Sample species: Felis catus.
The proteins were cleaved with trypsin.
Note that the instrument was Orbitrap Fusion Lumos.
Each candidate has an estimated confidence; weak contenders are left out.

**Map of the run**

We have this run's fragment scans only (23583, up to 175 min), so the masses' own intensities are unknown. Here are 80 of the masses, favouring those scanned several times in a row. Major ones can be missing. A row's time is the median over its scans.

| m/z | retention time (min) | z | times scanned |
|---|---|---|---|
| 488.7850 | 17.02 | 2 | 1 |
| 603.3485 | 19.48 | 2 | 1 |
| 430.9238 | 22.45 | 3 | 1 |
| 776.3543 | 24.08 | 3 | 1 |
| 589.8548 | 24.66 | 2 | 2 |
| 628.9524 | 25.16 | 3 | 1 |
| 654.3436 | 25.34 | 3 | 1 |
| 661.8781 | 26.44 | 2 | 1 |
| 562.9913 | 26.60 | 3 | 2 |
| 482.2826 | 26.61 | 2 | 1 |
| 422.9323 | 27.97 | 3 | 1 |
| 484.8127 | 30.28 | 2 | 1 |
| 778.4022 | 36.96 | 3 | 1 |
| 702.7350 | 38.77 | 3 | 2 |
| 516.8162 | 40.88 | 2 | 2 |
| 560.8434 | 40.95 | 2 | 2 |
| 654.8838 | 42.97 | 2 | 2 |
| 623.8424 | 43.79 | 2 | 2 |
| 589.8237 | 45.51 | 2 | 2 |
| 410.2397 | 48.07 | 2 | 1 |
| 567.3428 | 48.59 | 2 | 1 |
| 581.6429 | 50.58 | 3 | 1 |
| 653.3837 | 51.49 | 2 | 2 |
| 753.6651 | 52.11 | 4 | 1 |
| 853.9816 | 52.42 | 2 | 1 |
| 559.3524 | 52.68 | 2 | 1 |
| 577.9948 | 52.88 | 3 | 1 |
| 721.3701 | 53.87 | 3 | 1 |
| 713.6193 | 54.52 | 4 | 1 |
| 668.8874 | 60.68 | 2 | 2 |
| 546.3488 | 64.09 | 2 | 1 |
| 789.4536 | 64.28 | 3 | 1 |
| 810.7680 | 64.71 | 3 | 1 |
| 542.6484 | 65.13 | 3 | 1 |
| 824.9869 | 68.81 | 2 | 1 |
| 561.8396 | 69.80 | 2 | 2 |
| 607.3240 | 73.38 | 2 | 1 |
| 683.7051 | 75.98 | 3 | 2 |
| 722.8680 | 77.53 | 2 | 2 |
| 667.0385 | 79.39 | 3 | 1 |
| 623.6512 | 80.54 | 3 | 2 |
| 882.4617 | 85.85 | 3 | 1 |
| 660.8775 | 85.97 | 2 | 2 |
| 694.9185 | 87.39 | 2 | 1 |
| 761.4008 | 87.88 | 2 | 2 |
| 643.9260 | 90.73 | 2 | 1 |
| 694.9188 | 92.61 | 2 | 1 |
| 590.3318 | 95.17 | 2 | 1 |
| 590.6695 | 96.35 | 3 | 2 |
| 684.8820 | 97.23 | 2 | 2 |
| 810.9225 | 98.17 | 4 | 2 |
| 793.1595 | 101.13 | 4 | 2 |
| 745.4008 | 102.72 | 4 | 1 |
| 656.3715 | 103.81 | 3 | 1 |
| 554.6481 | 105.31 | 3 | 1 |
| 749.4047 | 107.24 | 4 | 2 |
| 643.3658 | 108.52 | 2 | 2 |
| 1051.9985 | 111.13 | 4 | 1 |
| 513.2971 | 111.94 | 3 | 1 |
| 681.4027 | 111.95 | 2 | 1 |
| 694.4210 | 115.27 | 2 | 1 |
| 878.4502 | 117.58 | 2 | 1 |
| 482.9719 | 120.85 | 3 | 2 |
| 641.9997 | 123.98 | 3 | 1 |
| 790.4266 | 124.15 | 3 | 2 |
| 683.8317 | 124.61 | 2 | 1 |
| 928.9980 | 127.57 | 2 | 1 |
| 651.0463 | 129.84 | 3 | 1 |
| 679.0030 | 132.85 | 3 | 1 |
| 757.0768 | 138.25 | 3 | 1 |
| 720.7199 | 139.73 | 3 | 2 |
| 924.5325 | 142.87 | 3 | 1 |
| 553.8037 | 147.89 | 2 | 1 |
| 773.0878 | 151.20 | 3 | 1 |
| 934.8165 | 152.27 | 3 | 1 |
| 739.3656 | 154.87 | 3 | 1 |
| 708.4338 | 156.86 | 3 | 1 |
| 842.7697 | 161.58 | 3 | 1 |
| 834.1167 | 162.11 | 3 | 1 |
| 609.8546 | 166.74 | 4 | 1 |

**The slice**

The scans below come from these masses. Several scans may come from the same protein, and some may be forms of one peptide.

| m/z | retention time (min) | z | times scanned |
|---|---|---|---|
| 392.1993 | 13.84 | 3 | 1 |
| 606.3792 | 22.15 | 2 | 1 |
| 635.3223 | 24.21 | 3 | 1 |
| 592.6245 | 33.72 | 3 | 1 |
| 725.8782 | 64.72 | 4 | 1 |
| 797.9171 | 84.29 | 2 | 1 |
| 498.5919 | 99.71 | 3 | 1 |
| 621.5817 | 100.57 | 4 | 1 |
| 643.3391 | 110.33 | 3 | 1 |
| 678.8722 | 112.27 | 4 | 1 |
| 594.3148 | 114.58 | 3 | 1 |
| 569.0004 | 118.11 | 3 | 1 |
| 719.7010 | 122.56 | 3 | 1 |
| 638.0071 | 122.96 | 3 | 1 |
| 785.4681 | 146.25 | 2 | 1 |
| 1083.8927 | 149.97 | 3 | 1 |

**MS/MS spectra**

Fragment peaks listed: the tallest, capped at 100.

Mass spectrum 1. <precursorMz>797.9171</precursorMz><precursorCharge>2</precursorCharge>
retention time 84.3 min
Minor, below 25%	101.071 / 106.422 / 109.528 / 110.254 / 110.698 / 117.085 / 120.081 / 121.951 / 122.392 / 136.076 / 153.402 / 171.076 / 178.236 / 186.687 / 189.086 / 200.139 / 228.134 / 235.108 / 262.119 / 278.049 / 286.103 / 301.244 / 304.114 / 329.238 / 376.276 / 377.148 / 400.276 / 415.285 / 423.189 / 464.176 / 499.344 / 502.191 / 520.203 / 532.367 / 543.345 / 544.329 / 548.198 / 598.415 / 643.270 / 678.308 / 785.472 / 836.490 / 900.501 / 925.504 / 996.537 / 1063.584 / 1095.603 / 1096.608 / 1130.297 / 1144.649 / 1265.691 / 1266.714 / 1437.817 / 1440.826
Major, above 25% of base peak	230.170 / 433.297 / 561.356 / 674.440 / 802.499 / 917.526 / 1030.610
Peak identities: immonium Q 101.071 | immonium F 120.081 | b2-H2O 171.076 | b2 189.086 | internal NL-CO 200.139 | internal NL 228.134 | tag ion 230.170 | internal FN 262.119 | b3-H2O 286.103 | b3 304.114 | y1 376.276 | internal DFN 377.148 | y2-H2O 415.285 | y2 433.297 | internal SDFN 464.176 | y3-H2O 543.345 | y3-NH3 544.329 | b5-NH3 548.198 | y3 561.356 | y4 674.440 | b6 678.308 | y5-NH3 785.472 | y5 802.499 | y6-NH3 900.501 | y6 917.526 | y7 1030.610 | y8 1144.649
Candidate sequences:
#1 TSDFNLDQLQGK(tmt) 99%
From: Serotransferrin (TF, A0ABI7XZV6)

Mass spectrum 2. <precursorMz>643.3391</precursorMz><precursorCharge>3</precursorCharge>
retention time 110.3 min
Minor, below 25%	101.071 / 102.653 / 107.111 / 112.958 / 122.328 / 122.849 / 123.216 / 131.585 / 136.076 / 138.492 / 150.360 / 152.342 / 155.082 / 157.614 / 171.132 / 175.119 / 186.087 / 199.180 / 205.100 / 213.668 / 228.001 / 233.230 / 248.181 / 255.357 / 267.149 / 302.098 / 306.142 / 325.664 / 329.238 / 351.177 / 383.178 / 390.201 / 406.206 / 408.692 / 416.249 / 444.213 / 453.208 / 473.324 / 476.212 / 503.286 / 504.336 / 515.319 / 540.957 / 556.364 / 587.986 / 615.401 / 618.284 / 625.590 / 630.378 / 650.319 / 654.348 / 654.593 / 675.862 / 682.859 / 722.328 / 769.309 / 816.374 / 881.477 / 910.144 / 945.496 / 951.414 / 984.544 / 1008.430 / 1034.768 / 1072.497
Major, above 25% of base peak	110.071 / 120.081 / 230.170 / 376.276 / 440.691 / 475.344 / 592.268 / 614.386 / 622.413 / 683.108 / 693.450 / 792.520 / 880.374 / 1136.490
Peak identities: immonium Q 101.071 | immonium F 120.081 | internal GQ 186.087 | tag ion 230.170 | internal DDA 302.098 | y1 376.276 | b1 390.201 | y2 475.344 | b2 503.286 | y3 622.413 | b3 650.319 | y4 693.450 | y5 792.520 | b5-CH4SO 816.374 | b5 880.374 | b6 951.414 | b7 1008.430 | b8-CH4SO 1072.497 | b8 1136.490
Candidate sequences:
#1 (tmt)-C(cam)LM(ox)DDAGQVAFVK(tmt) 99%
From: Serotransferrin (TF, A0ABI7XZV6)

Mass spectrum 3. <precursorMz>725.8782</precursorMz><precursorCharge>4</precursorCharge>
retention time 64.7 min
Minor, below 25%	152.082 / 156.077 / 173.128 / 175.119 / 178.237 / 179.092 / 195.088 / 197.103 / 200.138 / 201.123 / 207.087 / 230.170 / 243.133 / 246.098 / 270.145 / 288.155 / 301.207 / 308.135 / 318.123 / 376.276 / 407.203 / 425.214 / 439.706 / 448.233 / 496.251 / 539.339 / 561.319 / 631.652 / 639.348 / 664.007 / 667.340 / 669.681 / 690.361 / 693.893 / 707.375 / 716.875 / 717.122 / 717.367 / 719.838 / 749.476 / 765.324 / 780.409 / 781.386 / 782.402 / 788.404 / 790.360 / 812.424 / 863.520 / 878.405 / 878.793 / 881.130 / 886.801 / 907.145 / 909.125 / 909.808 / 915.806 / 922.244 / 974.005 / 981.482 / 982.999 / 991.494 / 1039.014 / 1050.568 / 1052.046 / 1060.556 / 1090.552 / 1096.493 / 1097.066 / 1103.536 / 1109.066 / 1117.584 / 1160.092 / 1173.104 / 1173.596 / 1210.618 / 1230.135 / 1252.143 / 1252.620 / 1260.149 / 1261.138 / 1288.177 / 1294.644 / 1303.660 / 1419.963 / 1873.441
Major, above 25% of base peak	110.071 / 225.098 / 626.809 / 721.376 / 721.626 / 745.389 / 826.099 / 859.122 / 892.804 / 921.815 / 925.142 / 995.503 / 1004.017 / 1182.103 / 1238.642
Peak identities: immonium H 110.071 | internal TV-CO 173.128 | y1 175.119 | a2 197.103 | internal TV 201.123 | b2-H2O 207.087 | b2 225.098 | tag ion 230.170 | internal LE 243.133 | internal STV-H2O 270.145 | internal STV 288.155 | b3-H2O 308.135 | y2-NH3 318.123 | b4-H2O 407.203 | b4 425.214 | y3 448.233 | y4 561.319 | y9++ 626.809 | a6 639.348 | b6 667.340 | y14+++ 669.681 | y5 690.361 | y15+++ 707.375 | y11++ 719.838 | parent-H2O++++ 721.376 | parent-NH3++++ 721.626 | y16+++ 745.389 | b7 781.386 | y17+++ 788.404 | y18+++ 826.099 | y19+++ 859.122 | y20+++ 892.804 | y21+++ 921.815 | y7 981.482 | y14-NH3++ 995.503 | y14++ 1004.017 | y15-NH3++ 1052.046 | y15++ 1060.556 | b17-H2O++ 1097.066 | y16-NH3++ 1109.066 | y16++ 1117.584 | y17-H2O++ 1173.104 | y17-NH3++ 1173.596 | y17++ 1182.103 | y18-NH3++ 1230.135 | y18++ 1238.642 | y9 1252.620 | y19++ 1288.177
Candidate sequences:
#1 HSTVLENLPNK(tmt)ADRDQYELLC(cam)R 99%
From: Serotransferrin (TF, A0ABI7XZV6)

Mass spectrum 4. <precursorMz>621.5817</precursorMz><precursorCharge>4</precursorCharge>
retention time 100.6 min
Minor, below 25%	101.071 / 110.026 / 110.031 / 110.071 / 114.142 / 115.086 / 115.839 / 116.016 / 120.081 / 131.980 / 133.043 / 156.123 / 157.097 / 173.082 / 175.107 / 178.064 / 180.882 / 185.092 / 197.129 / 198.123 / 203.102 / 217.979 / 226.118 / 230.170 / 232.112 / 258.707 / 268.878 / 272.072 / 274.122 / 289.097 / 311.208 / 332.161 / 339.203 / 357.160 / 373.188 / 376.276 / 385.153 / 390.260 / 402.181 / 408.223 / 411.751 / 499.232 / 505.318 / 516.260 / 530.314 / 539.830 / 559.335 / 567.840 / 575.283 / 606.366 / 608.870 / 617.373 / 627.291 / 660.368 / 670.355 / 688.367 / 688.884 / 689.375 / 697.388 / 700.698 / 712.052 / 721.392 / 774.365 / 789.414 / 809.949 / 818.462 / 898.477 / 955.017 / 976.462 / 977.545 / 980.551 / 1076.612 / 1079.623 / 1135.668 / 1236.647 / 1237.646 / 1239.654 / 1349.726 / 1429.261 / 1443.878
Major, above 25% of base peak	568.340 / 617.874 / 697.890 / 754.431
Peak identities: immonium Q 101.071 | immonium F 120.081 | immonium C(cam) 133.043 | internal VG 157.097 | a2 175.107 | b2-H2O 185.092 | internal PQ-CO 198.123 | b2 203.102 | internal PQ 226.118 | tag ion 230.170 | internal LC(cam) 274.122 | internal C(cam)Q 289.097 | b3-H2O 332.161 | internal PQL 339.203 | internal FPQ 373.188 | y1 376.276 | internal QLC(cam) 402.181 | internal PQLC(cam) 499.232 | y2 505.318 | internal GK(tmt)D 530.314 | y5++ 539.830 | y6-H2O++ 559.335 | y6++ 568.340 | b5 575.283 | y3 606.366 | y7-H2O++ 608.870 | y7++ 617.874 | internal PQLC(cam)Q 627.291 | a6 660.368 | b6-H2O 670.355 | b6 688.367 | y8-H2O++ 688.884 | y8-NH3++ 689.375 | y8++ 697.890 | y14+++ 712.052 | y4 721.392 | y9++ 754.431 | y10-NH3++ 809.949 | y10++ 818.462 | y11++ 898.477 | y12++ 955.017 | b8 976.462 | y6 1135.668
Candidate sequences:
#1 TTFPQLC(cam)QLC(cam)VGK(tmt)DTEK(tmt) 99%
From: Serotransferrin (TF, A0ABI7XZV6)

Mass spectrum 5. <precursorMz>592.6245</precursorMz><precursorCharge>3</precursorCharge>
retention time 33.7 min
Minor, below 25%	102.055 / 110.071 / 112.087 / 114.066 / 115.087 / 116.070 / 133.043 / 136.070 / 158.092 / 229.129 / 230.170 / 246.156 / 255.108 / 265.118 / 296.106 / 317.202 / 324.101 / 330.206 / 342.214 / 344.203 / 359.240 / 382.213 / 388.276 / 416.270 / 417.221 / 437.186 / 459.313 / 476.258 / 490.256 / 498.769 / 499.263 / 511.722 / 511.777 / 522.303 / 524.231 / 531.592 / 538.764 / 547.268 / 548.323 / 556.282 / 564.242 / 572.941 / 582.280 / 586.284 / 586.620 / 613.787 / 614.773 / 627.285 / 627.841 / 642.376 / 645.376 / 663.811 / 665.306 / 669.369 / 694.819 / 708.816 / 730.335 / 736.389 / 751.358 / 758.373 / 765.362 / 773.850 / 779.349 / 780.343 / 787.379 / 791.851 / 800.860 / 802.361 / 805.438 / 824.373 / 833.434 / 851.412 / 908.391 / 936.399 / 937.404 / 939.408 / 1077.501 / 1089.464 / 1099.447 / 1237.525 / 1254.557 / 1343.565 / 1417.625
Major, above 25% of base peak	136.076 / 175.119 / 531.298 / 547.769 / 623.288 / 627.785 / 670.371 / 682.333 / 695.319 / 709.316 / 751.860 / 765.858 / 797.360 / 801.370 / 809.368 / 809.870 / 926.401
Peak identities: immonium E 102.055 | immonium R-NH3 112.087 | immonium C(cam) 133.043 | immonium Y 136.076 | y1-NH3 158.092 | y1 175.119 | y2-NH3 229.129 | tag ion 230.170 | y2 246.156 | internal C(cam)Y-CO 296.106 | b1 317.202 | internal C(cam)Y 324.101 | y3-NH3 342.214 | b4++ 344.203 | y3 359.240 | a2 388.276 | b2 416.270 | b5-NH3++ 417.221 | internal C(cam)YL 437.186 | b6++ 490.256 | y4 522.303 | b3 531.298 | b7-H2O++ 538.764 | b7++ 547.769 | internal DRYE 564.242 | parent-H2O+++ 586.620 | y9-NH3++ 614.773 | y9++ 623.288 | b8++ 627.785 | y5-NH3 665.306 | b4-NH3 670.371 | y5 682.333 | b9++ 709.316 | y11++ 730.335 | b10++ 765.858 | y6-H2O 779.349 | y6 797.360 | b11++ 801.370 | b5-NH3 833.434 | y7-H2O 908.391 | y7 926.401 | b7-NH3 1077.501 | y8 1089.464 | b8-NH3 1237.525 | b8 1254.557 | y10-NH3 1343.565 | b9 1417.625
Candidate sequences:
#1 (tmt)-SVDRYEDC(cam)YLAR 99%
From: Serotransferrin (TF, A0ABI7XZV6)

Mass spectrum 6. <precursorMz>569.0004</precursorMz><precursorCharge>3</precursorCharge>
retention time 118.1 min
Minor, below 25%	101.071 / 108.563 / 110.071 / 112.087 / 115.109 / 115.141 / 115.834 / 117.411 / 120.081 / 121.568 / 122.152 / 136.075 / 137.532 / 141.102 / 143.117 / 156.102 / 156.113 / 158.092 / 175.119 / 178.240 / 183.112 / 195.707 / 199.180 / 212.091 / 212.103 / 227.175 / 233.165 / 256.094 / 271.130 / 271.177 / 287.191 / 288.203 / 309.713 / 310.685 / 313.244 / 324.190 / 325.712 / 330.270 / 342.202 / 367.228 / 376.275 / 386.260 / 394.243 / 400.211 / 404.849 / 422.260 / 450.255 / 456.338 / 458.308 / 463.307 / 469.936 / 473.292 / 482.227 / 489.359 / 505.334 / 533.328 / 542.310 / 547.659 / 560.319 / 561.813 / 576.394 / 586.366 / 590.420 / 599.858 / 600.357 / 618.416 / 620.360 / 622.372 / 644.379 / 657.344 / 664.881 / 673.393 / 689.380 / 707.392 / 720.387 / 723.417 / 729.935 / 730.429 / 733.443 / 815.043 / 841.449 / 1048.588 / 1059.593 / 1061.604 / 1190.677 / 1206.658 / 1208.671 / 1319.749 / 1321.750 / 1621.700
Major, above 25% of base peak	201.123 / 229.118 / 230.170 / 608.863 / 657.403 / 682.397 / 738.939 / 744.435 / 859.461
Peak identities: immonium Q 101.071 | immonium R-NH3 112.087 | immonium F 120.081 | y1-NH3 158.092 | y1 175.119 | internal LL-CO 199.180 | a2 201.123 | internal LL 227.175 | b2 229.118 | tag ion 230.170 | y2-NH3 271.177 | y2 288.203 | b3-H2O 324.190 | b3 342.202 | y4 458.308 | internal K(tmt)D 473.292 | internal FK(tmt) 505.334 | b8++ 560.319 | y5 586.366 | y9-H2O++ 599.858 | y9-H2O++ 13C 600.357 | y9++ 608.863 | internal LFK(tmt) 618.416 | internal FK(tmt)D 620.360 | y6 657.403 | y10-H2O++ 673.393 | y10++ 682.397 | internal FK(tmt)DS 707.392 | y11-H2O++ 729.935 | y11-NH3++ 730.429 | internal LFK(tmt)D 733.443 | y11++ 738.939 | y7 744.435 | y8-H2O 841.449 | y8 859.461 | b7 1048.588
Candidate sequences:
#1 DLLFK(tmt)DSAQGLLR 99%
From: Serotransferrin (TF, A0ABI7XZV6)

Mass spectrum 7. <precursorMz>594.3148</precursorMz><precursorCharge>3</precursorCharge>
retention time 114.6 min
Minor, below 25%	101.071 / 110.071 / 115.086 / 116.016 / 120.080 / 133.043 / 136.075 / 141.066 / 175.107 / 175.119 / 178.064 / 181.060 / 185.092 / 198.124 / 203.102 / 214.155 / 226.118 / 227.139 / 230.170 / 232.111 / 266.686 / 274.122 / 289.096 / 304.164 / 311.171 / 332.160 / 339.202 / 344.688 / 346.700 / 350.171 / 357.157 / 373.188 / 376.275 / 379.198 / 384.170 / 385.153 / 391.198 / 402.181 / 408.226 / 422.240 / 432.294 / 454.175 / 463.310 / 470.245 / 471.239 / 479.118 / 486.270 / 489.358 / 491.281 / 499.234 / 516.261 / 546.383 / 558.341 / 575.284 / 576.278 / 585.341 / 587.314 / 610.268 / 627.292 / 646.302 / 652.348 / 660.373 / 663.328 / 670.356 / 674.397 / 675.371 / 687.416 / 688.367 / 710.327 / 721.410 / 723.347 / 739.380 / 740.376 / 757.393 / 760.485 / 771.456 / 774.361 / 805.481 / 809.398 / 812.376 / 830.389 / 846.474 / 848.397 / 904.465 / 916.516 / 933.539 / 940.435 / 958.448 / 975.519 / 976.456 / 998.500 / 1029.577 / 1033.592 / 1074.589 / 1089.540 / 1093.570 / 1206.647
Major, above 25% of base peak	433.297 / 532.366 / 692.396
Relative to scan 4, the neutral mass is about 702.38 Da lighter. The peaks in common include that scan's b2, b5, b6, b8 and y1. Moved by the same mass, divided by the ion's charge: scan 4's y6 to 433.297 (y2 here), y7++ to 266.686 (y3++ here), y8++ to 346.700 (y4++ here).
Peak identities: immonium Q 101.071 | immonium F 120.080 | immonium C(cam) 133.043 | a2 175.107 | b2-H2O 185.092 | internal PQ-CO 198.124 | b2 203.102 | internal PQ 226.118 | tag ion 230.170 | y3++ 266.686 | internal LC(cam) 274.122 | internal C(cam)Q 289.096 | b3-H2O 332.160 | internal PQL 339.202 | y4++ 346.700 | b3 350.171 | internal FPQ 373.188 | y1 376.275 | internal QLC(cam) 402.181 | y2 433.297 | internal FPQL 486.270 | internal PQLC(cam) 499.234 | y3 532.366 | b5 575.284 | internal PQLC(cam)Q 627.292 | a6 660.373 | b6-H2O 670.356 | y4-NH3 675.371 | b6 688.367 | y4 692.396 | internal PQLC(cam)QL 740.376 | y5 805.481 | b7-H2O 830.389 | b7 848.397 | y6-NH3 916.516 | y6 933.539 | b8-H2O 958.448 | b8 976.456 | b9 1089.540 | y7 1093.570 | y8 1206.647
Candidate sequences:
#1 TTFPQLC(cam)QLC(cam)VGK(tmt) 99%
From: Serotransferrin (TF, A0ABI7XZV6)

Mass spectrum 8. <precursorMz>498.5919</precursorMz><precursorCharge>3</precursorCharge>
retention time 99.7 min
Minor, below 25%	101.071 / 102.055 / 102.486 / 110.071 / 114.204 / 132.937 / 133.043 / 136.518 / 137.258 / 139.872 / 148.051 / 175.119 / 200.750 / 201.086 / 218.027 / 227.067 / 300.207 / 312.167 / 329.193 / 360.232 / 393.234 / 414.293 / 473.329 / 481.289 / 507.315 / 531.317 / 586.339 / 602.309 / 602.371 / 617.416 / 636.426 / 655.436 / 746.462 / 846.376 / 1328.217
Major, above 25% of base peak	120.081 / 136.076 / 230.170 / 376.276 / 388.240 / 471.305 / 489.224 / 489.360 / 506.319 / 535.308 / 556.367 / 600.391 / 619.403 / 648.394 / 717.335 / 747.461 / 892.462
Peak identities: immonium E 102.055 | immonium F 120.081 | immonium C(cam) 133.043 | y1 175.119 | tag ion 230.170 | y3-NH3 312.167 | y3 329.193 | b2 388.240 | y4 489.224 | a3 507.315 | b3 535.308 | y5 602.309 | b4 648.394 | y6 717.335 | y7 846.376 | b6 892.462
Candidate sequences:
#1 (tmt)-SAFIEDLC(cam)GPR 99%
From: Extracellular matrix protein 1 (ECM1, A0ABI7ZTE5)
Probably mixed in: (tmt)-YLLQEQLK(tmt) (3+, m/z 498.31): y1 376.276 | y2 489.360 | b2 506.319 | y3 617.416 | b3 619.403 | y4 746.462 | b4 747.461

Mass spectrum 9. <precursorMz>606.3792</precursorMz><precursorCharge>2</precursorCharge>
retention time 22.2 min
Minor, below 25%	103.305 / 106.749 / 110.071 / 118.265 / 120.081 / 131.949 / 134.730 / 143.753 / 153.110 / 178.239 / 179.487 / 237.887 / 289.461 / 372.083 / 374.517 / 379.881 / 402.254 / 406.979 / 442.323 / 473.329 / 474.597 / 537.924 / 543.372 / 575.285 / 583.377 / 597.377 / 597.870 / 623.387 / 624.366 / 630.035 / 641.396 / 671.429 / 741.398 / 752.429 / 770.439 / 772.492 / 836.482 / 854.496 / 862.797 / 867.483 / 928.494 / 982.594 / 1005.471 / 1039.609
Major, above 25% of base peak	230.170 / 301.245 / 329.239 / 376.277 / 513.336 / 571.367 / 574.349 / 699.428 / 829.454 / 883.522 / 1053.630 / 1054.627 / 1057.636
Peak identities: immonium H 110.071 | tag ion 230.170 | a1 301.245 | b1 329.239 | y1 376.277 | y2 513.336 | parent-H2O++ 597.377 | parent-NH3++ 597.870 | a5 671.429 | b5 699.428 | b6 836.482 | y6 883.522
Candidate sequences:
#1 (tmt)-VSPSVHK(tmt) 60%
#2 something unlisted 40%
From: Histone deacetylase (HDAC4, A0ABI7WY27), if the peptide is right

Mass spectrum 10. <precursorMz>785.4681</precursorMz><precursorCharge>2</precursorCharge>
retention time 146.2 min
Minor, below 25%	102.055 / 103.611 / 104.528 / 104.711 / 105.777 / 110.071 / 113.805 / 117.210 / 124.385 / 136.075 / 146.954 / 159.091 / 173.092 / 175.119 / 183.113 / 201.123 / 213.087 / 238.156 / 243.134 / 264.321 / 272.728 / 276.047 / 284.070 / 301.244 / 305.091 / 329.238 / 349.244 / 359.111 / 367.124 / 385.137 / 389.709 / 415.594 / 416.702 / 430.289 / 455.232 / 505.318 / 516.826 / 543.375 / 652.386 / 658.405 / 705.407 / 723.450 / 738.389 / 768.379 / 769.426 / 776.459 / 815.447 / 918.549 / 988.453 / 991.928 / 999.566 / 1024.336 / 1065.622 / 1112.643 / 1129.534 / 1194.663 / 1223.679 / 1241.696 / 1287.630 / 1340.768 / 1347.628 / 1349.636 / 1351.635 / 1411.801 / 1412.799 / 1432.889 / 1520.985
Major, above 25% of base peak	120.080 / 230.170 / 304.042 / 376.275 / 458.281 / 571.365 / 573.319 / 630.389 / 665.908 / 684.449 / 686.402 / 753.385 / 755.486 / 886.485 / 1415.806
Peak identities: immonium E 102.055 | immonium F 120.080 | immonium Y 136.075 | tag ion 230.170 | internal EL 243.134 | a1 301.244 | b1 329.238 | y1 376.275 | a2 430.289 | b2 458.281 | y2 505.318 | a3 543.375 | b3 571.365 | y3 652.386 | b4 684.449 | b5 755.486 | parent-H2O++ 776.459 | y4 815.447 | y5 886.485 | b6 918.549 | y6 999.566 | b7 1065.622 | b8 1194.663 | y8-H2O 1223.679 | y8 1241.696
Candidate sequences:
#1 (tmt)-VELIAYFEK(tmt) 99%
From: Methyl-CpG-binding protein 2 (MECP2, A0ABI7VSL7)

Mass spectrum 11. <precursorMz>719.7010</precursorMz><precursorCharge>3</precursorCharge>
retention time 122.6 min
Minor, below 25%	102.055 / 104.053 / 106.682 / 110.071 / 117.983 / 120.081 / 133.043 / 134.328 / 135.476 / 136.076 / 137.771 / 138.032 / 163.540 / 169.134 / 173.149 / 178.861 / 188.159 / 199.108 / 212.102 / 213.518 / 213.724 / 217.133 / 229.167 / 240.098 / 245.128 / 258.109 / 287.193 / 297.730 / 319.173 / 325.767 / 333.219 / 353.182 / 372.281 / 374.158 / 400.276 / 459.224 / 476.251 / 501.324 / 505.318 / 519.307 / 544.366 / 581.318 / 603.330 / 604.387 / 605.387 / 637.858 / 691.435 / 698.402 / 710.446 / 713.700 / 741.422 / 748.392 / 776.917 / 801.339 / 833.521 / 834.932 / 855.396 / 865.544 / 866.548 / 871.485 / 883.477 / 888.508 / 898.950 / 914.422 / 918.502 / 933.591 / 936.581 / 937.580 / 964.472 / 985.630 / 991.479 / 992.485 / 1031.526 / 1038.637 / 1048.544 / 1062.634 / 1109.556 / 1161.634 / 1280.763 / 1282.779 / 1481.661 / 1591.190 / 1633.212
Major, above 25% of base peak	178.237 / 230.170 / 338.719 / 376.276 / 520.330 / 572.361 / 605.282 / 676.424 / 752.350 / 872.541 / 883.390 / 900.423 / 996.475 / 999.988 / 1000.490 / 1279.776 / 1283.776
Peak identities: immonium E 102.055 | immonium M 104.053 | immonium F 120.081 | immonium C(cam) 133.043 | tag ion 230.170 | a1 333.219 | y4++ 338.719 | y1 376.276 | y8++ 581.318 | b3 605.282 | y9++ 637.858 | parent-H2O+++ 713.700 | b4 752.350 | y11++ 776.917 | a5 855.396 | y6-NH3 871.485 | b5 883.390 | y6 888.508 | y13++ 898.950 | b6 996.475 | y7 1048.544 | b7 1109.556 | y8 1161.634 | b10 1481.661
Candidate sequences:
#1 (tmt)-MEDFMLLC(cam)PDGSRK(tmt) 99%
From: Serotransferrin (TF, A0ABI7XZV6)

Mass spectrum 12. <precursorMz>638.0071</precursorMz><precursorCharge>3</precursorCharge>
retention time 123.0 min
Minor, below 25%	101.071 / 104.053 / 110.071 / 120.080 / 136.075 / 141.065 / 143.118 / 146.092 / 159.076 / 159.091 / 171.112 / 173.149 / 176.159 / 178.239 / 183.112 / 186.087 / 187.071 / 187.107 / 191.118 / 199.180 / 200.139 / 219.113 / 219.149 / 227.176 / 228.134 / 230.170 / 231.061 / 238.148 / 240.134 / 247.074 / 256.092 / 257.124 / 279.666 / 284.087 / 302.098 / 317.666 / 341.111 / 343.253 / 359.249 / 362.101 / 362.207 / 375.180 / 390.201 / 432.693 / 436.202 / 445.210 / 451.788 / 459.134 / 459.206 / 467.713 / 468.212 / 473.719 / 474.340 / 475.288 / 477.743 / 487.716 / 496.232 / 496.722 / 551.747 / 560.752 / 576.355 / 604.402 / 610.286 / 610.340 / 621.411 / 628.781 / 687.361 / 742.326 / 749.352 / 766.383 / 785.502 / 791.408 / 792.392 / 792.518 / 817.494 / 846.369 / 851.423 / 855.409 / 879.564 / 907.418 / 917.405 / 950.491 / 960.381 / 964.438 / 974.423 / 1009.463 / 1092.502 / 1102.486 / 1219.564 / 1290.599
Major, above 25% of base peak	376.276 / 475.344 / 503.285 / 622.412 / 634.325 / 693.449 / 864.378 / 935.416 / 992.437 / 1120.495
Compared with scan 2, the neutral mass is about 16.00 Da lighter. Recurring here: that scan's b1, b2, y1, y2, y3, y4 and y5. Shifted by that mass: that scan's b3 to 634.325, b5 to 864.378, b6 to 935.416, b7 to 992.437, b8 to 1120.495.
Peak identities: immonium Q 101.071 | immonium M 104.053 | immonium F 120.080 | internal VA-CO 143.118 | internal DA-CO 159.076 | internal VA 171.112 | internal GQ 186.087 | internal DA 187.071 | internal AF-CO 191.118 | internal QV-CO 200.139 | internal AF 219.113 | internal QV 228.134 | tag ion 230.170 | internal DD 231.061 | internal MD 247.074 | internal AGQ 257.124 | internal DDA 302.098 | y1-NH3 359.249 | internal MDD 362.101 | a1 362.207 | y1 376.276 | b1 390.201 | a2 475.288 | y2 475.344 | b2 503.285 | y3-H2O 604.402 | y3 622.412 | b3 634.325 | y4 693.449 | b4 749.352 | y5 792.518 | b5-H2O 846.369 | b5 864.378 | a6 907.418 | b6-H2O 917.405 | b6 935.416 | a7 964.438 | b7-H2O 974.423 | b7 992.437 | a8 1092.502 | b8-H2O 1102.486 | b8 1120.495 | b9 1219.564 | b10 1290.599
Candidate sequences:
#1 (tmt)-C(cam)LMDDAGQVAFVK(tmt) 99%
From: Serotransferrin (TF, A0ABI7XZV6)

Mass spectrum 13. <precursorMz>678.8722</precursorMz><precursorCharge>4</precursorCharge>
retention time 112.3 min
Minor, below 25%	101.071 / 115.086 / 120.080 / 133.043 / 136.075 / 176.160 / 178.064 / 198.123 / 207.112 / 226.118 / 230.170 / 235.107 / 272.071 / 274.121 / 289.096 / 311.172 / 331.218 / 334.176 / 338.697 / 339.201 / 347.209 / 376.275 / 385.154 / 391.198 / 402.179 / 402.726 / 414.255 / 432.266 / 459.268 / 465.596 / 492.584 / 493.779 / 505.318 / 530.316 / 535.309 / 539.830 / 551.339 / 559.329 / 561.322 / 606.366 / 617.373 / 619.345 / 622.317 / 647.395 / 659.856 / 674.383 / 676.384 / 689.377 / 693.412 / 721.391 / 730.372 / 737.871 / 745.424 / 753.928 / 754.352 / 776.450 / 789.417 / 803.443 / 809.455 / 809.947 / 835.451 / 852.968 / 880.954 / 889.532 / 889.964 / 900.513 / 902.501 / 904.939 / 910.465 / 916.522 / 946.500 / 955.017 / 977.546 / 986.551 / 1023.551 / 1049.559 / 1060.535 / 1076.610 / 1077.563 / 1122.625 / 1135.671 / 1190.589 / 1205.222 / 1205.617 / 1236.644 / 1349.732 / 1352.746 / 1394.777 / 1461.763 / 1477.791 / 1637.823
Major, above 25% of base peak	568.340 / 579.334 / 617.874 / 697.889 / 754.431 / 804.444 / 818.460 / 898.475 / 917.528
Against scan 4, the neutral mass is about 229.16 Da heavier. Shared peaks include that scan's y6, y6++, y7++, y8++, y9++, y10++, y11++ and y12++. Moved by the same mass: scan 4's b2 to 432.266, b5 to 804.444, b6 to 917.528, b8 to 1205.617.
Peak identities: immonium Q 101.071 | immonium F 120.080 | immonium C(cam) 133.043 | internal PQ-CO 198.123 | internal PQ 226.118 | tag ion 230.170 | internal LC(cam) 274.121 | internal C(cam)Q 289.096 | b1 331.218 | internal PQL 339.201 | y1 376.275 | internal QLC(cam) 402.179 | b2-H2O 414.255 | b2 432.266 | y8+++ 465.596 | y2 505.318 | internal GK(tmt)D 530.316 | y5++ 539.830 | a3 551.339 | y6-H2O++ 559.329 | b3-H2O 561.322 | y6++ 568.340 | b3 579.334 | y3 606.366 | y7++ 617.874 | internal C(cam)VGK(tmt) 674.383 | b4 676.384 | y8-NH3++ 689.377 | y8++ 697.889 | y4 721.391 | y9-H2O++ 745.424 | y9++ 754.431 | a5 776.450 | b5 804.444 | y10-H2O++ 809.455 | y10-NH3++ 809.947 | y10++ 818.460 | a6 889.532 | y11-NH3++ 889.964 | y11++ 898.475 | b6 917.528 | y12-NH3++ 946.500 | y12++ 955.017 | a7 1049.559 | b7-NH3 1060.535 | b7 1077.563 | y6 1135.671 | b8 1205.617 | y8 1394.777
Candidate sequences:
#1 (tmt)-TTFPQLC(cam)QLC(cam)VGK(tmt)DTEK(tmt) 99%
From: Serotransferrin (TF, A0ABI7XZV6)

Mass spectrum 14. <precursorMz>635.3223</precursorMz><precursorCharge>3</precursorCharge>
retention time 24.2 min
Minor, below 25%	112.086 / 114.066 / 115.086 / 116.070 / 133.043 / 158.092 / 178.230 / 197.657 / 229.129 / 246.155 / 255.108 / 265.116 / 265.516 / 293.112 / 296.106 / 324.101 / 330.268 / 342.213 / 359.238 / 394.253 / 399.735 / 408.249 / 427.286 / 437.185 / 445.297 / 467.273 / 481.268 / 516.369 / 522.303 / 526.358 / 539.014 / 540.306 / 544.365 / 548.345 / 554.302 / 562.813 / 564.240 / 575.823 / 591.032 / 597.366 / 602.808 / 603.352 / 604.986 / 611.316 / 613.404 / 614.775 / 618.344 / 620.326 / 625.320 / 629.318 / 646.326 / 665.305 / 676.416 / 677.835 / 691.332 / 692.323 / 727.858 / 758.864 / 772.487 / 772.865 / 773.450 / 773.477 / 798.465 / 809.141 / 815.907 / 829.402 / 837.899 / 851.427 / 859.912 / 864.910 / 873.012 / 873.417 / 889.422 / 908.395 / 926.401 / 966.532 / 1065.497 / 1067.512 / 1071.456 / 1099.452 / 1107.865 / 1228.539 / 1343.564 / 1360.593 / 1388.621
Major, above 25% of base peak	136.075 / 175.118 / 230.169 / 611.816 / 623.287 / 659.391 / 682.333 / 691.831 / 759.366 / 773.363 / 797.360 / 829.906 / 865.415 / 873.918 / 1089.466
Against scan 5, the neutral mass is about 128.09 Da heavier. The peaks in common include that scan's y2, y3, y4, y5, y6, y7, y8 and y9++. Shifted by that mass, divided by the ion's charge: that scan's b1 to 445.297 (b2 here), b2 to 544.365 (b3 here), b3 to 659.391 (b4 here), b4++ to 408.249 (b5++ here), b6++ to 554.302 (b7++ here).
Peak identities: immonium R-NH3 112.086 | immonium C(cam) 133.043 | immonium Y 136.075 | y1-NH3 158.092 | y1 175.118 | y2-NH3 229.129 | tag ion 230.169 | y2 246.155 | internal YE-CO 265.116 | internal YE 293.112 | internal C(cam)Y-CO 296.106 | internal C(cam)Y 324.101 | a1 330.268 | y3-NH3 342.213 | y3 359.238 | b5-NH3++ 399.735 | b5++ 408.249 | b2-H2O 427.286 | internal C(cam)YL 437.185 | b2 445.297 | b6-NH3++ 481.268 | a3 516.369 | y4 522.303 | b3-H2O 526.358 | b3 544.365 | b7++ 554.302 | internal DRYE 564.240 | b8-H2O++ 602.808 | b8++ 611.816 | y9-NH3++ 614.775 | y9++ 623.287 | parent-H2O+++ 629.318 | b4 659.391 | y5-NH3 665.305 | y5 682.333 | b9++ 691.831 | b10++ 773.363 | y6 797.360 | b5-NH3 798.465 | b11++ 829.906 | b12++ 865.415 | y7-H2O 908.395 | y7 926.401 | y8-H2O 1071.456 | y8 1089.466 | y9-NH3 1228.539 | y10-NH3 1343.564 | y10 1360.593
Candidate sequences:
#1 (tmt)-KSVDRYEDC(cam)YLAR 99%
From: Serotransferrin (TF, A0ABI7XZV6)

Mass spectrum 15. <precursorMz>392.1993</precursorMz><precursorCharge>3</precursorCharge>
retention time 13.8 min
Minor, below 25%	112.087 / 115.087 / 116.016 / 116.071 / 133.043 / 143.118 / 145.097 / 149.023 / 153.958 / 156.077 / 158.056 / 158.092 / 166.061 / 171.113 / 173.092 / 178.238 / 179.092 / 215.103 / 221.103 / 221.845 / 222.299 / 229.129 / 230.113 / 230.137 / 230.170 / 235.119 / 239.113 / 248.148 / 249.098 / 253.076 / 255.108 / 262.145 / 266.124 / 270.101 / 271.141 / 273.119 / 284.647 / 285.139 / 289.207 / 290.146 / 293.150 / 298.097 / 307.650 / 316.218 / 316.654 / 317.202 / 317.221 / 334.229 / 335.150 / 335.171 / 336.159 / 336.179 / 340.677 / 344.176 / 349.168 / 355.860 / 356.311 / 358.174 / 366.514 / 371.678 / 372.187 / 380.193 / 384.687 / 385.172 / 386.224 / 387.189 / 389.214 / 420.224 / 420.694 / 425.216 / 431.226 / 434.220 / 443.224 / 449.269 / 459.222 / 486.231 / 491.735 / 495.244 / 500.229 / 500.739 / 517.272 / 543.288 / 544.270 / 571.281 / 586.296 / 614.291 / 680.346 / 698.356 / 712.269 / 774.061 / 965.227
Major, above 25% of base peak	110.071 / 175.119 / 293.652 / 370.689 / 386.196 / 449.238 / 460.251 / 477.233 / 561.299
Peak identities: immonium H 110.071 | immonium R-NH3 112.087 | immonium C(cam) 133.043 | internal AV-CO 143.118 | internal TA-CO 145.097 | y1-NH3 158.092 | internal AV 171.113 | internal TA 173.092 | y1 175.119 | internal VD 215.103 | internal HT-H2O 221.103 | tag ion 230.170 | internal HT 239.113 | internal C(cam)H-CO 270.101 | y2-NH3 273.119 | a1 289.207 | y2 290.146 | internal C(cam)H 298.097 | b3++ 307.650 | b1 317.202 | y6-H2O++ 340.677 | b4-H2O++ 349.168 | b4++ 358.174 | y3-NH3 372.187 | b5-H2O++ 384.687 | parent-H2O+++ 386.196 | internal TAVD 387.189 | y3 389.214 | y7-H2O++ 420.694 | b6-H2O++ 434.220 | b6++ 443.224 | a2 449.238 | b2-H2O 459.222 | y4 460.251 | b2 477.233 | b7-H2O++ 491.735 | b7++ 500.739 | y5-H2O 543.288 | y5-NH3 544.270 | y5 561.299 | a3 586.296 | b3 614.291 | y6-H2O 680.346 | y6 698.356
Candidate sequences:
#1 (tmt)-SC(cam)HTAVDR 99%
From: Serotransferrin (TF, A0ABI7XZV6)

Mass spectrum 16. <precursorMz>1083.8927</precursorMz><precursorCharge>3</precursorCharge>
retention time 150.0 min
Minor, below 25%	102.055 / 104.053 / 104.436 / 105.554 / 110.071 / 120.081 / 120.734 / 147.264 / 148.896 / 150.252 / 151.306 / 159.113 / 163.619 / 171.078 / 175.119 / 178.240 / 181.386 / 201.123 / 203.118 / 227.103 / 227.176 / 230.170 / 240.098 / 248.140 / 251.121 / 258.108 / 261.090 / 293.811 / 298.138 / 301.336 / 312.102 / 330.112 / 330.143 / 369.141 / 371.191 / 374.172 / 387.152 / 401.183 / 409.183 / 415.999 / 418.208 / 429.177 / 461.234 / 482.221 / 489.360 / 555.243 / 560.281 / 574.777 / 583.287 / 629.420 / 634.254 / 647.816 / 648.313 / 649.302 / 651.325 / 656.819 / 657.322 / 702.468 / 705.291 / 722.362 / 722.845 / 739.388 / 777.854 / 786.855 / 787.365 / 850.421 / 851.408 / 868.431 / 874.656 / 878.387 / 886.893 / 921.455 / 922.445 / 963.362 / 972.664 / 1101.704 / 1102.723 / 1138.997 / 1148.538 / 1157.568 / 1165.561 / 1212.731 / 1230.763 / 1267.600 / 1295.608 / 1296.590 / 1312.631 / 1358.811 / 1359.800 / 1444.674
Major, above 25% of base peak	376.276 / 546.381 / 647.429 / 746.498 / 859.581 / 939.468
Peak identities: no ion series assigned
Candidate sequences: not identified

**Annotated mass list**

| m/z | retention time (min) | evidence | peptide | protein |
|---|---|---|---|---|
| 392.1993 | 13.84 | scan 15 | (tmt)-SC(cam)HTAVDR | Serotransferrin (A0ABI7XZV6) |
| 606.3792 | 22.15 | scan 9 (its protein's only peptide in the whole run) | (tmt)-VSPSVHK(tmt) (uncertain) | HDAC4, if the peptide is right (rests on one peptide) |
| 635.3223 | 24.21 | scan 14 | (tmt)-KSVDRYEDC(cam)YLAR | Serotransferrin (A0ABI7XZV6) |
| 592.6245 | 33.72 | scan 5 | (tmt)-SVDRYEDC(cam)YLAR | Serotransferrin (A0ABI7XZV6) |
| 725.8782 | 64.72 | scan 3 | HSTVLENLPNK(tmt)ADRDQYELLC(cam)R | Serotransferrin (A0ABI7XZV6) |
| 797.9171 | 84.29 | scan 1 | TSDFNLDQLQGK(tmt) | Serotransferrin (A0ABI7XZV6) |
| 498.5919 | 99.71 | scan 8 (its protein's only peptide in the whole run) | (tmt)-SAFIEDLC(cam)GPR | ECM1 (rests on one peptide) |
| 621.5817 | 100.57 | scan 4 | TTFPQLC(cam)QLC(cam)VGK(tmt)DTEK(tmt) | Serotransferrin (A0ABI7XZV6) |
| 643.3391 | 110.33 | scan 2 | (tmt)-C(cam)LM(ox)DDAGQVAFVK(tmt) | Serotransferrin (A0ABI7XZV6) |
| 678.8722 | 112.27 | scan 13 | (tmt)-TTFPQLC(cam)QLC(cam)VGK(tmt)DTEK(tmt) | Serotransferrin (A0ABI7XZV6) |
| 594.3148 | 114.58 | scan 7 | TTFPQLC(cam)QLC(cam)VGK(tmt) | Serotransferrin (A0ABI7XZV6) |
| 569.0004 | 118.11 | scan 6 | DLLFK(tmt)DSAQGLLR | Serotransferrin (A0ABI7XZV6) |
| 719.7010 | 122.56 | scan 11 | (tmt)-MEDFMLLC(cam)PDGSRK(tmt) | Serotransferrin (A0ABI7XZV6) |
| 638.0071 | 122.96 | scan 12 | (tmt)-C(cam)LMDDAGQVAFVK(tmt) | Serotransferrin (A0ABI7XZV6) |
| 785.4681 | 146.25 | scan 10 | (tmt)-VELIAYFEK(tmt) | MECP2 |
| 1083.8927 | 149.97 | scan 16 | not assigned | - |

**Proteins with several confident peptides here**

- Scans 1, 2, 3, 4, 5, 6, 7, 11, 12, 13, 14 and 15: 10 peptides of Serotransferrin (TF, A0ABI7XZV6). These scans cover residues 123-134, 184-200, 218-252, 257-269, 316-328, 475-482 and 585-598 of its 708 residues.